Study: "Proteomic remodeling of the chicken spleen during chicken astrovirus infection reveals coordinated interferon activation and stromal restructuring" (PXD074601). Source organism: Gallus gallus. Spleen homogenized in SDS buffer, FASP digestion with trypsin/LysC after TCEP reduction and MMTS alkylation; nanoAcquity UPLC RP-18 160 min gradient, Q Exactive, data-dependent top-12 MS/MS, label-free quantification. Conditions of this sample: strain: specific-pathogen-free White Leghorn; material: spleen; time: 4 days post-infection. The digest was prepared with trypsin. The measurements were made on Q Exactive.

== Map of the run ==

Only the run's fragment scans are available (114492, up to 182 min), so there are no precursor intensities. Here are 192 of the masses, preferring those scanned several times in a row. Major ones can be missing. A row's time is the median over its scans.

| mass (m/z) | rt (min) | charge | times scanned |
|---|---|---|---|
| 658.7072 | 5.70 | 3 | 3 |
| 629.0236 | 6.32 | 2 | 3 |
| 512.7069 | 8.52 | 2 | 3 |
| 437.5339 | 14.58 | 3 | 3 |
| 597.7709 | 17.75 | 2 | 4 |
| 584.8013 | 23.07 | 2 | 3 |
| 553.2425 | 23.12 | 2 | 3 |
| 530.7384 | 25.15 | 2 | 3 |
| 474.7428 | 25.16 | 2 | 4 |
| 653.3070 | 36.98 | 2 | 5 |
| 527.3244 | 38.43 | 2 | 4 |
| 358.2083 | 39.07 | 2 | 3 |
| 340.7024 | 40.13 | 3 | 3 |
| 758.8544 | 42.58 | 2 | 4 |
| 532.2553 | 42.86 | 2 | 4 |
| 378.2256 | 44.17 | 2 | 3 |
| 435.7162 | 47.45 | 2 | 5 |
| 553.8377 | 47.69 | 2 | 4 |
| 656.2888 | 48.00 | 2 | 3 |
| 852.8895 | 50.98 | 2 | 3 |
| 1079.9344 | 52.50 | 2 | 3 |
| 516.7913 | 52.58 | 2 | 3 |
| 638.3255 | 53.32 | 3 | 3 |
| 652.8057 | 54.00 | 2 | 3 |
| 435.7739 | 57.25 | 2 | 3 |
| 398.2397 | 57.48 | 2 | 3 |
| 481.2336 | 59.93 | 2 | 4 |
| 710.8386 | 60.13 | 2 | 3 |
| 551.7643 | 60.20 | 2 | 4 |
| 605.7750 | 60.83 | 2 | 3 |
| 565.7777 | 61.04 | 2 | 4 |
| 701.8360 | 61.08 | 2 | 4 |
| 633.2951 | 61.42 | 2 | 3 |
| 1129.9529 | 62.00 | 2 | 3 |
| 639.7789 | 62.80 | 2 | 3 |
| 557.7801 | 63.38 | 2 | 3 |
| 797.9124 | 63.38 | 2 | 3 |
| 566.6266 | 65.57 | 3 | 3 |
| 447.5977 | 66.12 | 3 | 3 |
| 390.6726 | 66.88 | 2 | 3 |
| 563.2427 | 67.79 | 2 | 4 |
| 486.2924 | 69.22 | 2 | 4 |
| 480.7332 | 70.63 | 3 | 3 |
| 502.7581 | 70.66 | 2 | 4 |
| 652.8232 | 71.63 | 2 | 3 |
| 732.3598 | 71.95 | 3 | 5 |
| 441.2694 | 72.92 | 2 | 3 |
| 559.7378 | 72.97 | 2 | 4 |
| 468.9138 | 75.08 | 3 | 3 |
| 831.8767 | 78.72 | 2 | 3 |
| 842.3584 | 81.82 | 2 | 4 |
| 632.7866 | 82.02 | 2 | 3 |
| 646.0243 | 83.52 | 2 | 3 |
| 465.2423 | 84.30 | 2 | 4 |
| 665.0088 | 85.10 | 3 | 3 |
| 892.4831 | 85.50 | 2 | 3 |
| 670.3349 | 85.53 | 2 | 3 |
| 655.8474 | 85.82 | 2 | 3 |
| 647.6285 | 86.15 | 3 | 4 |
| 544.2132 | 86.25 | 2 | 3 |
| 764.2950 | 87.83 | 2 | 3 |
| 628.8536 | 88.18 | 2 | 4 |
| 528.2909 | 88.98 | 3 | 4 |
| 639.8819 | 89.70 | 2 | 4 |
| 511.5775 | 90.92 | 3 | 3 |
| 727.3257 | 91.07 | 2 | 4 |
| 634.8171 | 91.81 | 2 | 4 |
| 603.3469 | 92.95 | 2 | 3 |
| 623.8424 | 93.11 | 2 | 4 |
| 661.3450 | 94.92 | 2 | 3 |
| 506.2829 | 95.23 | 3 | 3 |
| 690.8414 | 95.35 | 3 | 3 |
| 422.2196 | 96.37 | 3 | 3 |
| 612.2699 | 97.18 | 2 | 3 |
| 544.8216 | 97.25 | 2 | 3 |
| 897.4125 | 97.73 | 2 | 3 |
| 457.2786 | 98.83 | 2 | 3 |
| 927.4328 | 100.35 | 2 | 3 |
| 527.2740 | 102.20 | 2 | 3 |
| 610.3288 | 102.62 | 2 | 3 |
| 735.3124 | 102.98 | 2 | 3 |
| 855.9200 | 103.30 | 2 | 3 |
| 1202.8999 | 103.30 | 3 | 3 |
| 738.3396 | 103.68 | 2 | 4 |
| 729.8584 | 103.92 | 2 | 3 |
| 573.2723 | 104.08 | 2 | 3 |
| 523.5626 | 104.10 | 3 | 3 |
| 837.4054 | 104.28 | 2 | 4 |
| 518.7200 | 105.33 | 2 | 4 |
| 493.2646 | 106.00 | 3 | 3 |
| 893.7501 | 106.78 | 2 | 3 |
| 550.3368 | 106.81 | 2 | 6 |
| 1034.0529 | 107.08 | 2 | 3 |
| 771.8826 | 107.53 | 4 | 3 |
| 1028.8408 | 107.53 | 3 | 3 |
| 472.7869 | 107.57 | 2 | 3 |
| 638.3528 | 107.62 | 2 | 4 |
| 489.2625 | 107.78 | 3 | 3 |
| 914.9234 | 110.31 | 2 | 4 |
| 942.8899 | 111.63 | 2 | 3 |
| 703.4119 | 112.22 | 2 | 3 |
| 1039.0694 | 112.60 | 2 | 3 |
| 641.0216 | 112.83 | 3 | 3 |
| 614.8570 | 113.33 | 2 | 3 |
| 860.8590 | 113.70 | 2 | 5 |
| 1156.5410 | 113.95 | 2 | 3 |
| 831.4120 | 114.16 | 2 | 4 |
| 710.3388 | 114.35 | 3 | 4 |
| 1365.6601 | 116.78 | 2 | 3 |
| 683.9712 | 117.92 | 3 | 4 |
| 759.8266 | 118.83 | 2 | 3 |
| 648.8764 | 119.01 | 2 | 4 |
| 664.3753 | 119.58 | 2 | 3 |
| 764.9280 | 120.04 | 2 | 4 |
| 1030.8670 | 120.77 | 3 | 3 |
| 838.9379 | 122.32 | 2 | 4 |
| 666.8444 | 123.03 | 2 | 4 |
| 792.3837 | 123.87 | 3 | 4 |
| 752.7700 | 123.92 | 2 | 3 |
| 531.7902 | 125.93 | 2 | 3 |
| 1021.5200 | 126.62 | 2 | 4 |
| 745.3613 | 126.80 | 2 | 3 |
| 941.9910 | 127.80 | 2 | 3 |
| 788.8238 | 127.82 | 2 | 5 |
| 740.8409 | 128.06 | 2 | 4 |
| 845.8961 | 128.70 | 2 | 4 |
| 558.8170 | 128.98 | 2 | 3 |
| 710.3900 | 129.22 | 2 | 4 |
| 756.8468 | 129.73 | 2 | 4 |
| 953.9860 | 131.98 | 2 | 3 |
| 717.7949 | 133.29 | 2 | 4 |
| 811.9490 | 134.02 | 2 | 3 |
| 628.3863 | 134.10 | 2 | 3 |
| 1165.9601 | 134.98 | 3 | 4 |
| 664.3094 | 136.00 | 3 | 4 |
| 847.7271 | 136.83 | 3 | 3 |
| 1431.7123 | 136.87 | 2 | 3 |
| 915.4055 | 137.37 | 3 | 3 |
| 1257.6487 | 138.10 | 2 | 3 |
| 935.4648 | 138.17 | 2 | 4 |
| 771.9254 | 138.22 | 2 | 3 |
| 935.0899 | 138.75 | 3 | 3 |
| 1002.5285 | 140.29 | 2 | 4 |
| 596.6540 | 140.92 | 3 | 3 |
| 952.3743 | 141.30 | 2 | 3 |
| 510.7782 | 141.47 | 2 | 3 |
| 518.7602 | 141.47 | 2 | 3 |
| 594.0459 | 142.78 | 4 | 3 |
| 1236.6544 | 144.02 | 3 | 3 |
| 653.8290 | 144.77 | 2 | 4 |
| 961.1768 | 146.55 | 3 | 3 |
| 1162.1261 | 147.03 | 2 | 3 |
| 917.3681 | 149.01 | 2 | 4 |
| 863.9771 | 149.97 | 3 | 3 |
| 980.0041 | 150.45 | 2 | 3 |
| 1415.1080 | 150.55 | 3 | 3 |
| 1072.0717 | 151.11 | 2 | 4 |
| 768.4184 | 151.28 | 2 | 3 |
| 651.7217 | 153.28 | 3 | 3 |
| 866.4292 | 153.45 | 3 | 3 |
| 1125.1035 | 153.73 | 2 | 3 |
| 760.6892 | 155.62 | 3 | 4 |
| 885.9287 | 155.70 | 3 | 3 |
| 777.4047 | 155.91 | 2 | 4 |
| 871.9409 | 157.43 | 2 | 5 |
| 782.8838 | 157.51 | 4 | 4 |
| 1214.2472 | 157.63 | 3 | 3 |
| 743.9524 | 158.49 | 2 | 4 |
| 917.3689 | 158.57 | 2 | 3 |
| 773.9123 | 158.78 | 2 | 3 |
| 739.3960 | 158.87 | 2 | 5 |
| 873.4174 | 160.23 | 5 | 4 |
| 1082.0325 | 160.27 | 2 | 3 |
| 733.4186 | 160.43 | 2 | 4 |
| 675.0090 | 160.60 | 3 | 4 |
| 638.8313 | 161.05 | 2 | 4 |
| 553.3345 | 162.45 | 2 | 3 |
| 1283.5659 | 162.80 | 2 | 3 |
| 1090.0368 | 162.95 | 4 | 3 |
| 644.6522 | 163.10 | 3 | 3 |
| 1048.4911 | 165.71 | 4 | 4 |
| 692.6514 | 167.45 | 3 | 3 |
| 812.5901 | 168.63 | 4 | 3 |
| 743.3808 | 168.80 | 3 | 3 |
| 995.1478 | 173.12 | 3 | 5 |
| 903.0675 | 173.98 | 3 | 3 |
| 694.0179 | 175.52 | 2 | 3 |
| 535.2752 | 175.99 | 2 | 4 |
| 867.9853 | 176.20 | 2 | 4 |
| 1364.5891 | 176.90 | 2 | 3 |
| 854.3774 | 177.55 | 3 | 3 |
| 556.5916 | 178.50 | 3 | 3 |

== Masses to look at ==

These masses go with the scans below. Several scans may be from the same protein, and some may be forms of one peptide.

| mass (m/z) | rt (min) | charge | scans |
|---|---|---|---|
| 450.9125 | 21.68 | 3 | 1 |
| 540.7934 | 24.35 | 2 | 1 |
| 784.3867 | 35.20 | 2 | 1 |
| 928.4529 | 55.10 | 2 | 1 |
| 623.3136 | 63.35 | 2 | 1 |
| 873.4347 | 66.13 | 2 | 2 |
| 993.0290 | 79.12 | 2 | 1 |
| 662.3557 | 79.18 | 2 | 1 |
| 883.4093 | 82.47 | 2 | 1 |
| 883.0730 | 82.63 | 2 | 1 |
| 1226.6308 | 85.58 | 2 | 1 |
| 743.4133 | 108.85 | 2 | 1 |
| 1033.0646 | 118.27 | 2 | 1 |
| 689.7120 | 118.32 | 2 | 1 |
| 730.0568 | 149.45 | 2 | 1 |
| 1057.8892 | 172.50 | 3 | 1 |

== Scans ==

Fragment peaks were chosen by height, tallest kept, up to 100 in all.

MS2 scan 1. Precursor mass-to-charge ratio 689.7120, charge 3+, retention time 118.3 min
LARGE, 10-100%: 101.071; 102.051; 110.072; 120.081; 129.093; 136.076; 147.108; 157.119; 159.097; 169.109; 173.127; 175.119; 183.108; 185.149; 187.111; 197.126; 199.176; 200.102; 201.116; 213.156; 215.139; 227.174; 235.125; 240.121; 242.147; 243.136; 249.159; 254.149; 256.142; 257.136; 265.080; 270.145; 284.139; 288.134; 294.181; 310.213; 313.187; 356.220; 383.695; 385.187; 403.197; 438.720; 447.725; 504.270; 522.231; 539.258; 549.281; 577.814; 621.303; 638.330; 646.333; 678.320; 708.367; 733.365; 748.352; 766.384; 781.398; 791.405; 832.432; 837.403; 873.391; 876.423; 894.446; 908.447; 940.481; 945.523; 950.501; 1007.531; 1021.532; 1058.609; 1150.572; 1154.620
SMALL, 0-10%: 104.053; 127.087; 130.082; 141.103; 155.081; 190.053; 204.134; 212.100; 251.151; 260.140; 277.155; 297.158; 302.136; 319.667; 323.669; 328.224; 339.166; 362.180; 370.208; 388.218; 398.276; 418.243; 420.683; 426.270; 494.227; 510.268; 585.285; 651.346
Peaks accounted for:
175.119 → y_1
418.243 → y_4
549.281 → y_5
646.333 → y_6
323.669 → y_6^2+
733.365 → y_7
832.432 → y_8
945.523 → y_9
1058.609 → y_10
539.258 → b_5
638.330 → b_6
766.384 → b_7
894.446 → b_8
1007.531 → b_9
522.231 → b_5-NH3
621.303 → b_6-NH3
876.423 → b_8-H2O
101.071 → a_1
370.208 → int QQI
104.053 → imm(M)
Best match: QQGPQVQQIILVSPMGVSR picked at isotope +2 - confident
Source protein: General vesicular transport factor p115 (USO1, A0A8V0XD01)

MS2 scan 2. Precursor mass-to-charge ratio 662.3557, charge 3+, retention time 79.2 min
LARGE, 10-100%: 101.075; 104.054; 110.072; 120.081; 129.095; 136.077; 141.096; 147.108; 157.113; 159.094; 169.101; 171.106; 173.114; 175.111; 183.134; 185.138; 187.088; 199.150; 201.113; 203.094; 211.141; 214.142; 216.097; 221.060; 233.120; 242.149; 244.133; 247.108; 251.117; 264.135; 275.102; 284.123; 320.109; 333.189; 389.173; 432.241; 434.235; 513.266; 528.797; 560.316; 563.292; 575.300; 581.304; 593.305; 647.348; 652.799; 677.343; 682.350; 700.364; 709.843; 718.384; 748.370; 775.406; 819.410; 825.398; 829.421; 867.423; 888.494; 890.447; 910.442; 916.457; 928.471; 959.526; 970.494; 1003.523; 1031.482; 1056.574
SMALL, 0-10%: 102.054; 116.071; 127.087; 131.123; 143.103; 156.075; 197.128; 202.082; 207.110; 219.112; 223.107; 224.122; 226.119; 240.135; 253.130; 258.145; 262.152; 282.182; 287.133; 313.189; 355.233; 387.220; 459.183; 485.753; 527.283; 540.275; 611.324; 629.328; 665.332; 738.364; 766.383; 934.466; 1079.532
Peaks accounted for:
262.152 → y_2
333.189 → y_3
560.316 → y_6
647.348 → y_7
718.384 → y_8
775.406 → y_9
888.494 → y_10
959.526 → y_11
1056.574 → y_12
528.797 → y_12^2+
242.149 → b_2
313.189 → b_3
629.328 → b_6
700.364 → b_7
928.471 → b_9
611.324 → b_6-H2O
682.350 → b_7-H2O
1079.532 → b_11-NH3
216.097 → int GAS
240.135 → int VAS-H2O
258.145 → int VAS
282.182 → int PAL
284.123 → int DPA
287.133 → int ATN
Best match: LQATNTAIDPALGASGAVASR picked at isotope +1 - confident
Source protein: General vesicular transport factor p115 (USO1, A0A8V0XD01)

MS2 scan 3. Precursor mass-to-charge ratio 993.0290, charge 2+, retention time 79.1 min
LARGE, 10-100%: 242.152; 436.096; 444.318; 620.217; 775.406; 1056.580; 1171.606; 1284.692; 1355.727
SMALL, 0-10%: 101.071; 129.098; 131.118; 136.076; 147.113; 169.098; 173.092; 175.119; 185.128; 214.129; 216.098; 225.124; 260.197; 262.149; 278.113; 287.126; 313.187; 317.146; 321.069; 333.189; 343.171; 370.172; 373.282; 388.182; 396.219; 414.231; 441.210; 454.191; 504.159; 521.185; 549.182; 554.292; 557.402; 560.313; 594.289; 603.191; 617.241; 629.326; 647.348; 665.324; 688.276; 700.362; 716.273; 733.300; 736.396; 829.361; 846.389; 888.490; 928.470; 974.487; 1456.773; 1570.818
Peaks accounted for:
175.119 → y_1
262.149 → y_2
333.189 → y_3
560.313 → y_6
647.348 → y_7
775.406 → y_9
888.490 → y_10
1056.580 → y_12
1171.606 → y_13
1284.692 → y_14
1355.727 → y_15
1456.773 → y_16
1570.818 → y_17
242.152 → b_2
313.187 → b_3
414.231 → b_4
629.326 → b_6
700.362 → b_7
928.470 → b_9
225.124 → b_2-NH3
169.098 → int PA
173.092 → int AT
185.128 → int AI
216.098 → int TN
317.146 → int TNT
388.182 → int ATNT
101.071 → imm(Q)
Best match: LQATNTAIDPALGASGAVASR picked at isotope +1 - confident
Source protein: General vesicular transport factor p115 (USO1, A0A8V0XD01)

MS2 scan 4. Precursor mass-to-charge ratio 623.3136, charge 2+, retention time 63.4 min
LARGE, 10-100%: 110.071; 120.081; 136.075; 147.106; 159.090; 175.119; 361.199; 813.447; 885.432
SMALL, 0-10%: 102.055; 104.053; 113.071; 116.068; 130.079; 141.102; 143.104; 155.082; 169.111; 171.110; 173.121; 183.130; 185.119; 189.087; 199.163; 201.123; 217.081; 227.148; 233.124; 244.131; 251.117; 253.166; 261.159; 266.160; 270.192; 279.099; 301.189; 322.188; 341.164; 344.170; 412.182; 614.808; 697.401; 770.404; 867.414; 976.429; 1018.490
Peaks accounted for:
175.119 → y_1
361.199 → y_2
976.429 → y_7
270.192 → b_2
770.404 → b_6
885.432 → b_7
344.170 → y_2-NH3
253.166 → b_2-NH3
867.414 → b_7-H2O
102.055 → imm(E)
159.090 → imm(W)
Best match: LREELEDWR - possible
Source protein: General vesicular transport factor p115 (USO1, A0A8V0XD01), if the peptide is right

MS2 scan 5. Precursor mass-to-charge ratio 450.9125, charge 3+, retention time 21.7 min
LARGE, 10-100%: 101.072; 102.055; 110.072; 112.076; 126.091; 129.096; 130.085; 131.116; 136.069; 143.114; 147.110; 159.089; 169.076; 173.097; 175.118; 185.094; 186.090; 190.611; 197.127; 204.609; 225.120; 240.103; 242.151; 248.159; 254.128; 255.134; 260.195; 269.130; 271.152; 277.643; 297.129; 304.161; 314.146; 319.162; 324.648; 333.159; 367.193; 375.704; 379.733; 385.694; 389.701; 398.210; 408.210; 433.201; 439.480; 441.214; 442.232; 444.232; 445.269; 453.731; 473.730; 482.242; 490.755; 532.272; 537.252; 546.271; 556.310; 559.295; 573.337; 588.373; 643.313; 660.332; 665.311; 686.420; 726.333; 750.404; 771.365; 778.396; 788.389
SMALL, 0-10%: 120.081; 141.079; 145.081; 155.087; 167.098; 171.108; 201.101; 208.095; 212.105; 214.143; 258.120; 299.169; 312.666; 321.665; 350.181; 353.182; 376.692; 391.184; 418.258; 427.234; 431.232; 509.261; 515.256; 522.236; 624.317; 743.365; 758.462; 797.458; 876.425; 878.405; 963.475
Peaks accounted for:
147.110 → y_1
260.195 → y_2
573.337 → y_5
686.420 → y_6
271.152 → b_2
408.210 → b_3
204.609 → b_3^2+
537.252 → b_4
269.130 → b_4^2+
665.311 → b_5
333.159 → b_5^2+
778.396 → b_6
389.701 → b_6^2+
453.731 → b_7^2+
963.475 → b_8
482.242 → b_8^2+
546.271 → b_9^2+
130.085 → y_1-NH3
556.310 → y_5-NH3
797.458 → y_7-NH3
254.128 → b_2-NH3
391.184 → b_3-NH3
324.648 → b_5-NH3^2+
473.730 → b_8-NH3^2+
509.261 → a_4
750.404 → a_6
242.151 → int QL
299.169 → int LQG
314.146 → int QGQ
101.072 → imm(Q)
102.055 → imm(E)
110.072 → imm(H)
Best match: NRHEQLQGQLK - confident
Source protein: General vesicular transport factor p115 (USO1, A0A8V0XD01)

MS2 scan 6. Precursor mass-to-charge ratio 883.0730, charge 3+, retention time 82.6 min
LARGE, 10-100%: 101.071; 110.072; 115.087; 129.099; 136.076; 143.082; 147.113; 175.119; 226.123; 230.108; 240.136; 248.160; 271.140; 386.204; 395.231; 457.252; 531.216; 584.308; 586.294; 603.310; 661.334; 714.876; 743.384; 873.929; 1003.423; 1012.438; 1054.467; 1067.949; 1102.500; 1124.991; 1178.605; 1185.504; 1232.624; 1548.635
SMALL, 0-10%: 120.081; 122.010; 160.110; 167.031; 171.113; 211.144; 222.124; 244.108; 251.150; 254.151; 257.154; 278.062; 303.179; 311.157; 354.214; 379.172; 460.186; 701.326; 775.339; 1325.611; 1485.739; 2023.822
Peaks accounted for:
147.113 → y_1
248.160 → y_2
395.231 → y_3
661.334 → y_5
1054.467 → y_8
1185.504 → y_9
1548.635 → y_12
1012.438 → y_17^2+
1124.991 → y_19^2+
143.082 → b_2
271.140 → b_3
1003.423 → y_17-H2O^2+
1067.949 → y_18-NH3^2+
240.136 → b_5-NH3^2+
1178.605 → b_12-H2O
115.087 → a_2
354.214 → int QKP
101.071 → imm(Q)
110.072 → imm(H)
120.081 → imm(F)
Best match: AAQKPQPGFSSPEHMMFDHEFTK - confident
Source protein: General vesicular transport factor p115 (USO1, A0A8V0XD01)

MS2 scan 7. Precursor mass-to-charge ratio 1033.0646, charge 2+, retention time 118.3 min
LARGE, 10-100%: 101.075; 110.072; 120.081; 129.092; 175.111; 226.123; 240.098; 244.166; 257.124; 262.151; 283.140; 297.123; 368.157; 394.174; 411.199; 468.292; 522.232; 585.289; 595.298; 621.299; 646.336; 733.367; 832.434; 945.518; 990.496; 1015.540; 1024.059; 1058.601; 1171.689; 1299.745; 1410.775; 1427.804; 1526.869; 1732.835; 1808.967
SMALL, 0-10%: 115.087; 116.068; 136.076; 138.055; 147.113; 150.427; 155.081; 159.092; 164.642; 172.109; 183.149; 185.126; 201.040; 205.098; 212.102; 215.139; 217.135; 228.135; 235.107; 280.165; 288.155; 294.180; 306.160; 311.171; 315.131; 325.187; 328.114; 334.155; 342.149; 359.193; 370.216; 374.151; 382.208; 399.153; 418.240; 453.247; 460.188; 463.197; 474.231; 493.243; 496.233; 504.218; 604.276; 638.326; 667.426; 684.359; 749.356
Peaks accounted for:
262.151 → y_2
418.240 → y_4
646.336 → y_6
733.367 → y_7
832.434 → y_8
945.518 → y_9
1058.601 → y_10
1171.689 → y_11
1299.745 → y_12
1427.804 → y_13
1526.869 → y_14
257.124 → b_2
411.199 → b_4
638.326 → b_6
1410.775 → y_13-NH3
240.098 → b_2-NH3
297.123 → b_3-NH3
394.174 → b_4-NH3
522.232 → b_5-NH3
621.299 → b_6-NH3
749.356 → b_7-NH3
990.496 → b_9-NH3
1024.059 → precursor-H2O^2+
155.081 → int GP
228.135 → int QV
283.140 → int QGP
325.187 → int PQV
382.208 → int GPQV
453.247 → int PQVQ
Best match: QQGPQVQQIILVSPMGVSR - confident
Source protein: General vesicular transport factor p115 (USO1, A0A8V0XD01)

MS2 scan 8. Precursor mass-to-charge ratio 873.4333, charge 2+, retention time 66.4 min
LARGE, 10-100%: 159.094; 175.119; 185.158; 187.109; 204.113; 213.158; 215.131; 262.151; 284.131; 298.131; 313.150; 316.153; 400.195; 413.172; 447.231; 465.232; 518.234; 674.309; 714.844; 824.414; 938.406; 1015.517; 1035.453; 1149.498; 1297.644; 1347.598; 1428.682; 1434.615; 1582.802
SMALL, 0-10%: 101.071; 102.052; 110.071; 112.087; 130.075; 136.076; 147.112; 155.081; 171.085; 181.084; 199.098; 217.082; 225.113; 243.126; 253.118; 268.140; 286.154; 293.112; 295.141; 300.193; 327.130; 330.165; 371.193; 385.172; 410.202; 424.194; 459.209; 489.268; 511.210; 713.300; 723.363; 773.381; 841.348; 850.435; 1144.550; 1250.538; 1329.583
Peaks accounted for:
147.112 → y_1
511.210 → y_4
713.300 → y_6
841.348 → y_8
938.406 → y_9
1035.453 → y_10
518.234 → y_10^2+
1149.498 → y_11
1250.538 → y_12
1347.598 → y_13
674.309 → y_13^2+
1434.615 → y_14
213.158 → b_2
1329.583 → y_13-H2O
295.141 → int PTN-H2O
300.193 → int LVS
313.150 → int PTN
410.202 → int PTNP
101.071 → imm(Q)
Best match: VLVSPTNPPGATTSC[Methylthio]QK - confident
Source protein: General vesicular transport factor p115 (USO1, A0A8V0XD01)

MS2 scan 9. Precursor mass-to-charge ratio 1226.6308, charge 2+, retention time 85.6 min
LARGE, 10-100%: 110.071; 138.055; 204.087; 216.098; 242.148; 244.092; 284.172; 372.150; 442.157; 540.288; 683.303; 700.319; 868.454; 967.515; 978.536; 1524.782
Peaks accounted for:
284.172 → y_2
540.288 → y_4
868.454 → y_7
967.515 → y_8
1524.782 → y_13
216.098 → b_2
700.319 → b_6
442.157 → b_4-NH3
683.303 → b_6-NH3
242.148 → int QL
244.092 → int NE
372.150 → int QNE
110.071 → imm(H)
Best match: SQNEQLQVTVTQQVSQIQQHK picked at isotope +1 - probable
Source protein: General vesicular transport factor p115 (USO1, A0A8V0XD01)

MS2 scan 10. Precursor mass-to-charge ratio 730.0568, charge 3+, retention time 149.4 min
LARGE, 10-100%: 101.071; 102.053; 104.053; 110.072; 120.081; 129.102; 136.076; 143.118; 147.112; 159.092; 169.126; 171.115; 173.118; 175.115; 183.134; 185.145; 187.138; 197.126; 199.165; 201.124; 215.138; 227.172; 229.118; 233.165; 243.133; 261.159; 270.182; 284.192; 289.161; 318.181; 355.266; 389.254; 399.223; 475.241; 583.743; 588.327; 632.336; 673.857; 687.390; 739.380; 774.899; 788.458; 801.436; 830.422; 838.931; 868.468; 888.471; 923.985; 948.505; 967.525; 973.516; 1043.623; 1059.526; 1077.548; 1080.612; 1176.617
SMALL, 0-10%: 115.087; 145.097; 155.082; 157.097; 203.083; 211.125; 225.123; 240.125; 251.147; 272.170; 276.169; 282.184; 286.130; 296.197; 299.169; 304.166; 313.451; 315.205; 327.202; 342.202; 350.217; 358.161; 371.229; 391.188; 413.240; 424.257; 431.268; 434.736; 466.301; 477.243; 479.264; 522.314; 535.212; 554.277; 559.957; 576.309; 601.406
Peaks accounted for:
391.188 → y_3
632.336 → y_5
868.468 → y_7
434.736 → y_7^2+
967.525 → y_8
1080.612 → y_9
673.857 → y_11^2+
739.380 → y_12^2+
774.899 → y_13^2+
838.931 → y_14^2+
923.985 → y_16^2+
973.516 → y_17^2+
243.133 → b_2
342.202 → b_3
399.223 → b_4
830.422 → y_14-NH3^2+
225.123 → b_2-H2O
215.138 → a_2
371.229 → a_4
270.182 → int VGI
299.169 → int GIQ
350.217 → int HLV
101.071 → imm(Q)
104.053 → imm(M)
110.072 → imm(H)
Best match: LEVGIQAMEHLVHVLQTDR - confident
Source protein: General vesicular transport factor p115 (USO1, A0A8V0XD01)

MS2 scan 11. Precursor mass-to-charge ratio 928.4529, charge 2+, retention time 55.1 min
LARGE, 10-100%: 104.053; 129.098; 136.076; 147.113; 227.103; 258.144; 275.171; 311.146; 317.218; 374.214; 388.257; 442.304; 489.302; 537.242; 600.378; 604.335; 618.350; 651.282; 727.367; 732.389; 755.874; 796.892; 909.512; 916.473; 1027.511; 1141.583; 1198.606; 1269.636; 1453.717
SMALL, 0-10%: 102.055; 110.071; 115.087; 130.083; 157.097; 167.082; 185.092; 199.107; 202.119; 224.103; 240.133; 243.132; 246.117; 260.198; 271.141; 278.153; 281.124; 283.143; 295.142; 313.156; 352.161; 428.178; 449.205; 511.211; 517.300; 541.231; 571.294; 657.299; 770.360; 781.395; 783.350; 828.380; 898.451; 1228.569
Peaks accounted for:
147.113 → y_1
275.171 → y_2
388.257 → y_3
489.302 → y_4
604.335 → y_5
732.389 → y_7
916.473 → y_9
1141.583 → y_11
571.294 → y_11^2+
1198.606 → y_12
1269.636 → y_13
1453.717 → y_15
727.367 → y_15^2+
755.874 → y_16^2+
157.097 → b_2
657.299 → b_8
258.144 → y_2-NH3
1027.511 → y_10-NH3
167.082 → int PS-H2O
185.092 → int PS
283.143 → int GPQ
428.178 → int PSGAD
104.053 → imm(M)
Best match: GVMGGPSAGPQPSGADTIQK picked at isotope +1 - confident
Source protein: General vesicular transport factor p115 (USO1, A0A8V0XD01)

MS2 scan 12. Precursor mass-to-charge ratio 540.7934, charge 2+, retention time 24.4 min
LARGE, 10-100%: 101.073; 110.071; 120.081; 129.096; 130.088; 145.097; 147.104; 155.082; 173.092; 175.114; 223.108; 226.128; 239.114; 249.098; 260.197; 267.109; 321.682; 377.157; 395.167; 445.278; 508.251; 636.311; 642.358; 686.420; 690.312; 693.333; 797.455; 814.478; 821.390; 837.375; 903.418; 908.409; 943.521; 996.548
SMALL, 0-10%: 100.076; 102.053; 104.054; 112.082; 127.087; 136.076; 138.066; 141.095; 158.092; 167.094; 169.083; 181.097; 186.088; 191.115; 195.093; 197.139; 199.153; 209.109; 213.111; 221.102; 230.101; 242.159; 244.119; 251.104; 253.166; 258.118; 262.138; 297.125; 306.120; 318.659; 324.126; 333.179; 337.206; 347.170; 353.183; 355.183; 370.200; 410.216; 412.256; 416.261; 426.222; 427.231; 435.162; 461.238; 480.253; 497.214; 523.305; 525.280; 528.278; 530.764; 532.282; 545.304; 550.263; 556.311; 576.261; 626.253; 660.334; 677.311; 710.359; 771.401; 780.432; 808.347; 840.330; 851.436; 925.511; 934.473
Relative to scan 5, the neutral mass is about 270.14 Da lighter. The peaks in common include that scan's y_2 and y_6. Shifted by that mass, divided by the ion's charge: scan 5's b_4 to 267.109 (b_2 here), b_5 to 395.167 (b_3 here), b_6 to 508.251 (b_4 here), b_7^2+ to 318.659 (b_5^2+ here), b_8 to 693.333 (b_6 here).
Peaks accounted for:
260.197 → y_2
445.278 → y_4
686.420 → y_6
814.478 → y_7
943.521 → y_8
267.109 → b_2
395.167 → b_3
508.251 → b_4
636.311 → b_5
318.659 → b_5^2+
693.333 → b_6
347.170 → b_6^2+
821.390 → b_7
934.473 → b_8
130.088 → y_1-NH3
556.311 → y_5-NH3
797.455 → y_7-NH3
925.511 → y_8-H2O
249.098 → b_2-H2O
377.157 → b_3-H2O
239.114 → a_2
480.253 → a_4
532.282 → precursor-NH3^2+
427.231 → int QLQG
102.053 → imm(E)
110.071 → imm(H)
Best match: HEQLQGQLK - confident
Source protein: General vesicular transport factor p115 (USO1, A0A8V0XD01)
Probable second peptide in the scan: SSQGHEPKEPEQLR, 3+, precursor 541.27. Ions: y_3 416.261, b_5 497.214, y_4 545.304, b_6 626.253, y_5 642.358, y_6 771.401, y_8 996.548

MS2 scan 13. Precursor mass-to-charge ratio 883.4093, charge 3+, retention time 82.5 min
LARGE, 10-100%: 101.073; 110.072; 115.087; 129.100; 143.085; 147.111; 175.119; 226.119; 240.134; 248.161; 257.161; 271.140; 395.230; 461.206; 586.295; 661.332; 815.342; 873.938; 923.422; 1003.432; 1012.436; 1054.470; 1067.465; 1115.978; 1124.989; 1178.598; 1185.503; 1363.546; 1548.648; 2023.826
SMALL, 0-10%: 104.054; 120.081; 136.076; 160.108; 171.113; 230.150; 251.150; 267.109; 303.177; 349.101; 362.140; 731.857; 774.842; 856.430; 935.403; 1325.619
Peaks accounted for:
147.111 → y_1
248.161 → y_2
395.230 → y_3
661.332 → y_5
923.422 → y_7
1054.470 → y_8
1185.503 → y_9
1548.648 → y_12
774.842 → y_12^2+
935.403 → y_15^2+
1012.436 → y_17^2+
1124.989 → y_19^2+
271.140 → b_3
731.857 → b_14^2+
230.150 → y_2-H2O
1003.432 → y_17-H2O^2+
1067.465 → y_18-H2O^2+
1115.978 → y_19-H2O^2+
240.134 → b_5-NH3^2+
1178.598 → b_12-H2O
115.087 → a_2
226.119 → int PQ
257.161 → int QK
267.109 → int EH
104.054 → imm(M)
110.072 → imm(H)
120.081 → imm(F)
Best match: AAQKPQPGFSSPEHMMFDHEFTK picked at isotope +1 - confident
Source protein: General vesicular transport factor p115 (USO1, A0A8V0XD01)

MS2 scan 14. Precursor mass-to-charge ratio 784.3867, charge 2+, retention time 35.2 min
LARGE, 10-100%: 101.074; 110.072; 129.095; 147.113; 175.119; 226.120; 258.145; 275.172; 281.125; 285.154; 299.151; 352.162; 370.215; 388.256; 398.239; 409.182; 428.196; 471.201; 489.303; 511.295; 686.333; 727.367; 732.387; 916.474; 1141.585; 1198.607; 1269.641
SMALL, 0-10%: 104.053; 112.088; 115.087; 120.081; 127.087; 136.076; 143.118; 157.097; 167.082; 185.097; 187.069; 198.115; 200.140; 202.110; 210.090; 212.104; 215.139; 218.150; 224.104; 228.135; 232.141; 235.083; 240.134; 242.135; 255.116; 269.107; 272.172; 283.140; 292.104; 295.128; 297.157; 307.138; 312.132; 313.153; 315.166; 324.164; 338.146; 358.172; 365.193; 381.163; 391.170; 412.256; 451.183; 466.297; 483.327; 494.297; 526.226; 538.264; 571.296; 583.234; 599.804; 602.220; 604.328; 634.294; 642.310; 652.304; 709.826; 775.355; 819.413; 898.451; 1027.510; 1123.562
Peaks accounted for:
147.113 → y_1
275.172 → y_2
388.256 → y_3
489.303 → y_4
604.328 → y_5
732.387 → y_7
819.413 → y_8
916.474 → y_9
1141.585 → y_11
571.296 → y_11^2+
1198.607 → y_12
599.804 → y_12^2+
1269.641 → y_13
727.367 → y_15^2+
212.104 → b_3
652.304 → b_8
258.145 → y_2-NH3
1027.510 → y_10-NH3
281.125 → b_4-H2O
352.162 → b_5-H2O
409.182 → b_6-H2O
634.294 → b_8-H2O
215.139 → int TI
226.120 → int PQ
283.140 → int GPQ
313.153 → int QPS
538.264 → int PSAGPQ
Best match: GGPSAGPQPSGADTIQK - confident
Source protein: General vesicular transport factor p115 (USO1, A0A8V0XD01)

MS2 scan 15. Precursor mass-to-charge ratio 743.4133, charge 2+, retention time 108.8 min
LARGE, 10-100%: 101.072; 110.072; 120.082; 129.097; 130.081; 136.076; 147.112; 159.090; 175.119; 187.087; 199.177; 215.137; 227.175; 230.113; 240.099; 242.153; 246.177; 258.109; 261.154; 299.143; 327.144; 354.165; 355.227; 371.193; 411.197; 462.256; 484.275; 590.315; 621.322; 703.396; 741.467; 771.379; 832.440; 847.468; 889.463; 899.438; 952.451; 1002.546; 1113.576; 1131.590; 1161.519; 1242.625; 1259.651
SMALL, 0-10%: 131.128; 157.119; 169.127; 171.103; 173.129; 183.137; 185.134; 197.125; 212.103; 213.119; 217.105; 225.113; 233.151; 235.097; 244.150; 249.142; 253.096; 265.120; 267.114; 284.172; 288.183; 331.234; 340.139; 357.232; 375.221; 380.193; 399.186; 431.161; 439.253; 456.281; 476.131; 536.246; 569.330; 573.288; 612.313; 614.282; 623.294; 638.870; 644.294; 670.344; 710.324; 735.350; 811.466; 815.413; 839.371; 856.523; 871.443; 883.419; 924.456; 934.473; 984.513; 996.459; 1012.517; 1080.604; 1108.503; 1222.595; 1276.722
Peaks accounted for:
147.112 → y_1
246.177 → y_2
375.221 → y_3
462.256 → y_4
590.315 → y_5
703.396 → y_6
832.440 → y_7
889.463 → y_8
1002.546 → y_9
1131.590 → y_10
1259.651 → y_11
227.175 → b_2
355.227 → b_3
484.275 → b_4
573.288 → y_5-NH3
815.413 → y_7-NH3
871.443 → y_8-H2O
1113.576 → y_10-H2O
1242.625 → y_11-NH3
621.322 → y_11-H2O^2+
199.177 → a_2
456.281 → a_4
230.113 → int QE-CO
240.099 → int QE-H2O
258.109 → int QE
371.193 → int LQE
101.072 → imm(Q)
Best match: LLQELGELQSEVK - confident
Source protein: General vesicular transport factor p115 (USO1, A0A8V0XD01)

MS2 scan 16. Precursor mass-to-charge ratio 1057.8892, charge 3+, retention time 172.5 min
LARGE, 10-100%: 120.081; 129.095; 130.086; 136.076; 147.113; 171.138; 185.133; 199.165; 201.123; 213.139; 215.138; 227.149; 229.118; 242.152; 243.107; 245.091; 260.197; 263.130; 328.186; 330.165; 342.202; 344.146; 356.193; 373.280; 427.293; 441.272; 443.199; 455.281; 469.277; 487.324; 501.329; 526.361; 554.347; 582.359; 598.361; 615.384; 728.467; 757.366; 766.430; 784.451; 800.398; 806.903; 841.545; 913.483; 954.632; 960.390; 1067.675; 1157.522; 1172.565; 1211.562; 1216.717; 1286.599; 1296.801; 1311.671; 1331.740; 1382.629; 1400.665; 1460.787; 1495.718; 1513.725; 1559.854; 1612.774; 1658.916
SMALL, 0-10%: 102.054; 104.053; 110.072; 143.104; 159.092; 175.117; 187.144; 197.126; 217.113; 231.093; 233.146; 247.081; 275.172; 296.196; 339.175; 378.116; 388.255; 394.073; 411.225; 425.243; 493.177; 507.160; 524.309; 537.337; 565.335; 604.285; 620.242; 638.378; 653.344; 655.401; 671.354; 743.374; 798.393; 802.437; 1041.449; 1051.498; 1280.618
Peaks accounted for:
147.113 → y_1
260.197 → y_2
373.280 → y_3
187.144 → y_3^2+
487.324 → y_4
615.384 → y_5
728.467 → y_6
841.545 → y_7
954.632 → y_8
1216.717 → y_10
1331.740 → y_11
1460.787 → y_12
1559.854 → y_13
1658.916 → y_14
342.202 → b_3
455.281 → b_4
554.347 → b_5
655.401 → b_6
784.451 → b_7
913.483 → b_8
1286.599 → b_12
1400.665 → b_14
1513.725 → b_15
130.086 → y_1-NH3
598.361 → y_5-NH3
766.430 → b_7-H2O
1382.629 → b_14-H2O
1495.718 → b_15-H2O
427.293 → a_4
526.361 → a_5
201.123 → int VT
229.118 → int LD
243.107 → int QN
328.186 → int DIV
330.165 → int VTE
344.146 → int VED
356.193 → int LQN
378.116 → int DC[Methylthio]L
394.073 → int EDC[Methylthio]
441.272 → int LDIV
469.277 → int LLQN
507.160 → int EDC[Methylthio]L
102.054 → imm(E)
Best match: LLDIVTEEGNSDGGIVVEDC[Methylthio]LLLLQNLLK - confident
Source protein: General vesicular transport factor p115 (USO1, A0A8V0XD01)

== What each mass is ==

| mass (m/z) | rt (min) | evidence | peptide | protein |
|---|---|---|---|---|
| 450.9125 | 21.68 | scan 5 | NRHEQLQGQLK | USO1 |
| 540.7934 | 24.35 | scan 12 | HEQLQGQLK | USO1 |
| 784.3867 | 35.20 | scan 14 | GGPSAGPQPSGADTIQK | USO1 |
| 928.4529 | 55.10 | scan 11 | GVMGGPSAGPQPSGADTIQK picked at isotope +1 | USO1 |
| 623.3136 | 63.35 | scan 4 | LREELEDWR (uncertain) | USO1, if the peptide is right |
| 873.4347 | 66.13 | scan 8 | VLVSPTNPPGATTSC[Methylthio]QK | USO1 |
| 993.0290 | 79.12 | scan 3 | LQATNTAIDPALGASGAVASR picked at isotope +1 | USO1 |
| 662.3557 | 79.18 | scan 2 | LQATNTAIDPALGASGAVASR picked at isotope +1 | USO1 |
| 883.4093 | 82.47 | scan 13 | AAQKPQPGFSSPEHMMFDHEFTK picked at isotope +1 | USO1 |
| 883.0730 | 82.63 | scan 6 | AAQKPQPGFSSPEHMMFDHEFTK | USO1 |
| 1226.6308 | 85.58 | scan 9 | SQNEQLQVTVTQQVSQIQQHK picked at isotope +1 | USO1 |
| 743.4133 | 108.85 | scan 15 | LLQELGELQSEVK | USO1 |
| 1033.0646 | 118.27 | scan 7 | QQGPQVQQIILVSPMGVSR | USO1 |
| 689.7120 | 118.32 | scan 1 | QQGPQVQQIILVSPMGVSR picked at isotope +2 | USO1 |
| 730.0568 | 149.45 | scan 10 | LEVGIQAMEHLVHVLQTDR | USO1 |
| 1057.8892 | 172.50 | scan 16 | LLDIVTEEGNSDGGIVVEDC[Methylthio]LLLLQNLLK | USO1 |

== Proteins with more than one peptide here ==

- Scans 1, 2, 3, 5, 6, 7, 8, 9, 10, 11, 12, 13, 14, 15 and 16: 12 peptides of General vesicular transport factor p115 (USO1, A0A8V0XD01). These scans cover residues 6-25, 55-73, 157-175, 218-246, 294-310, 605-627, 690-710, 756-766, 830-850 and 858-870 of its 963 residues. Scan 4 may belong here too.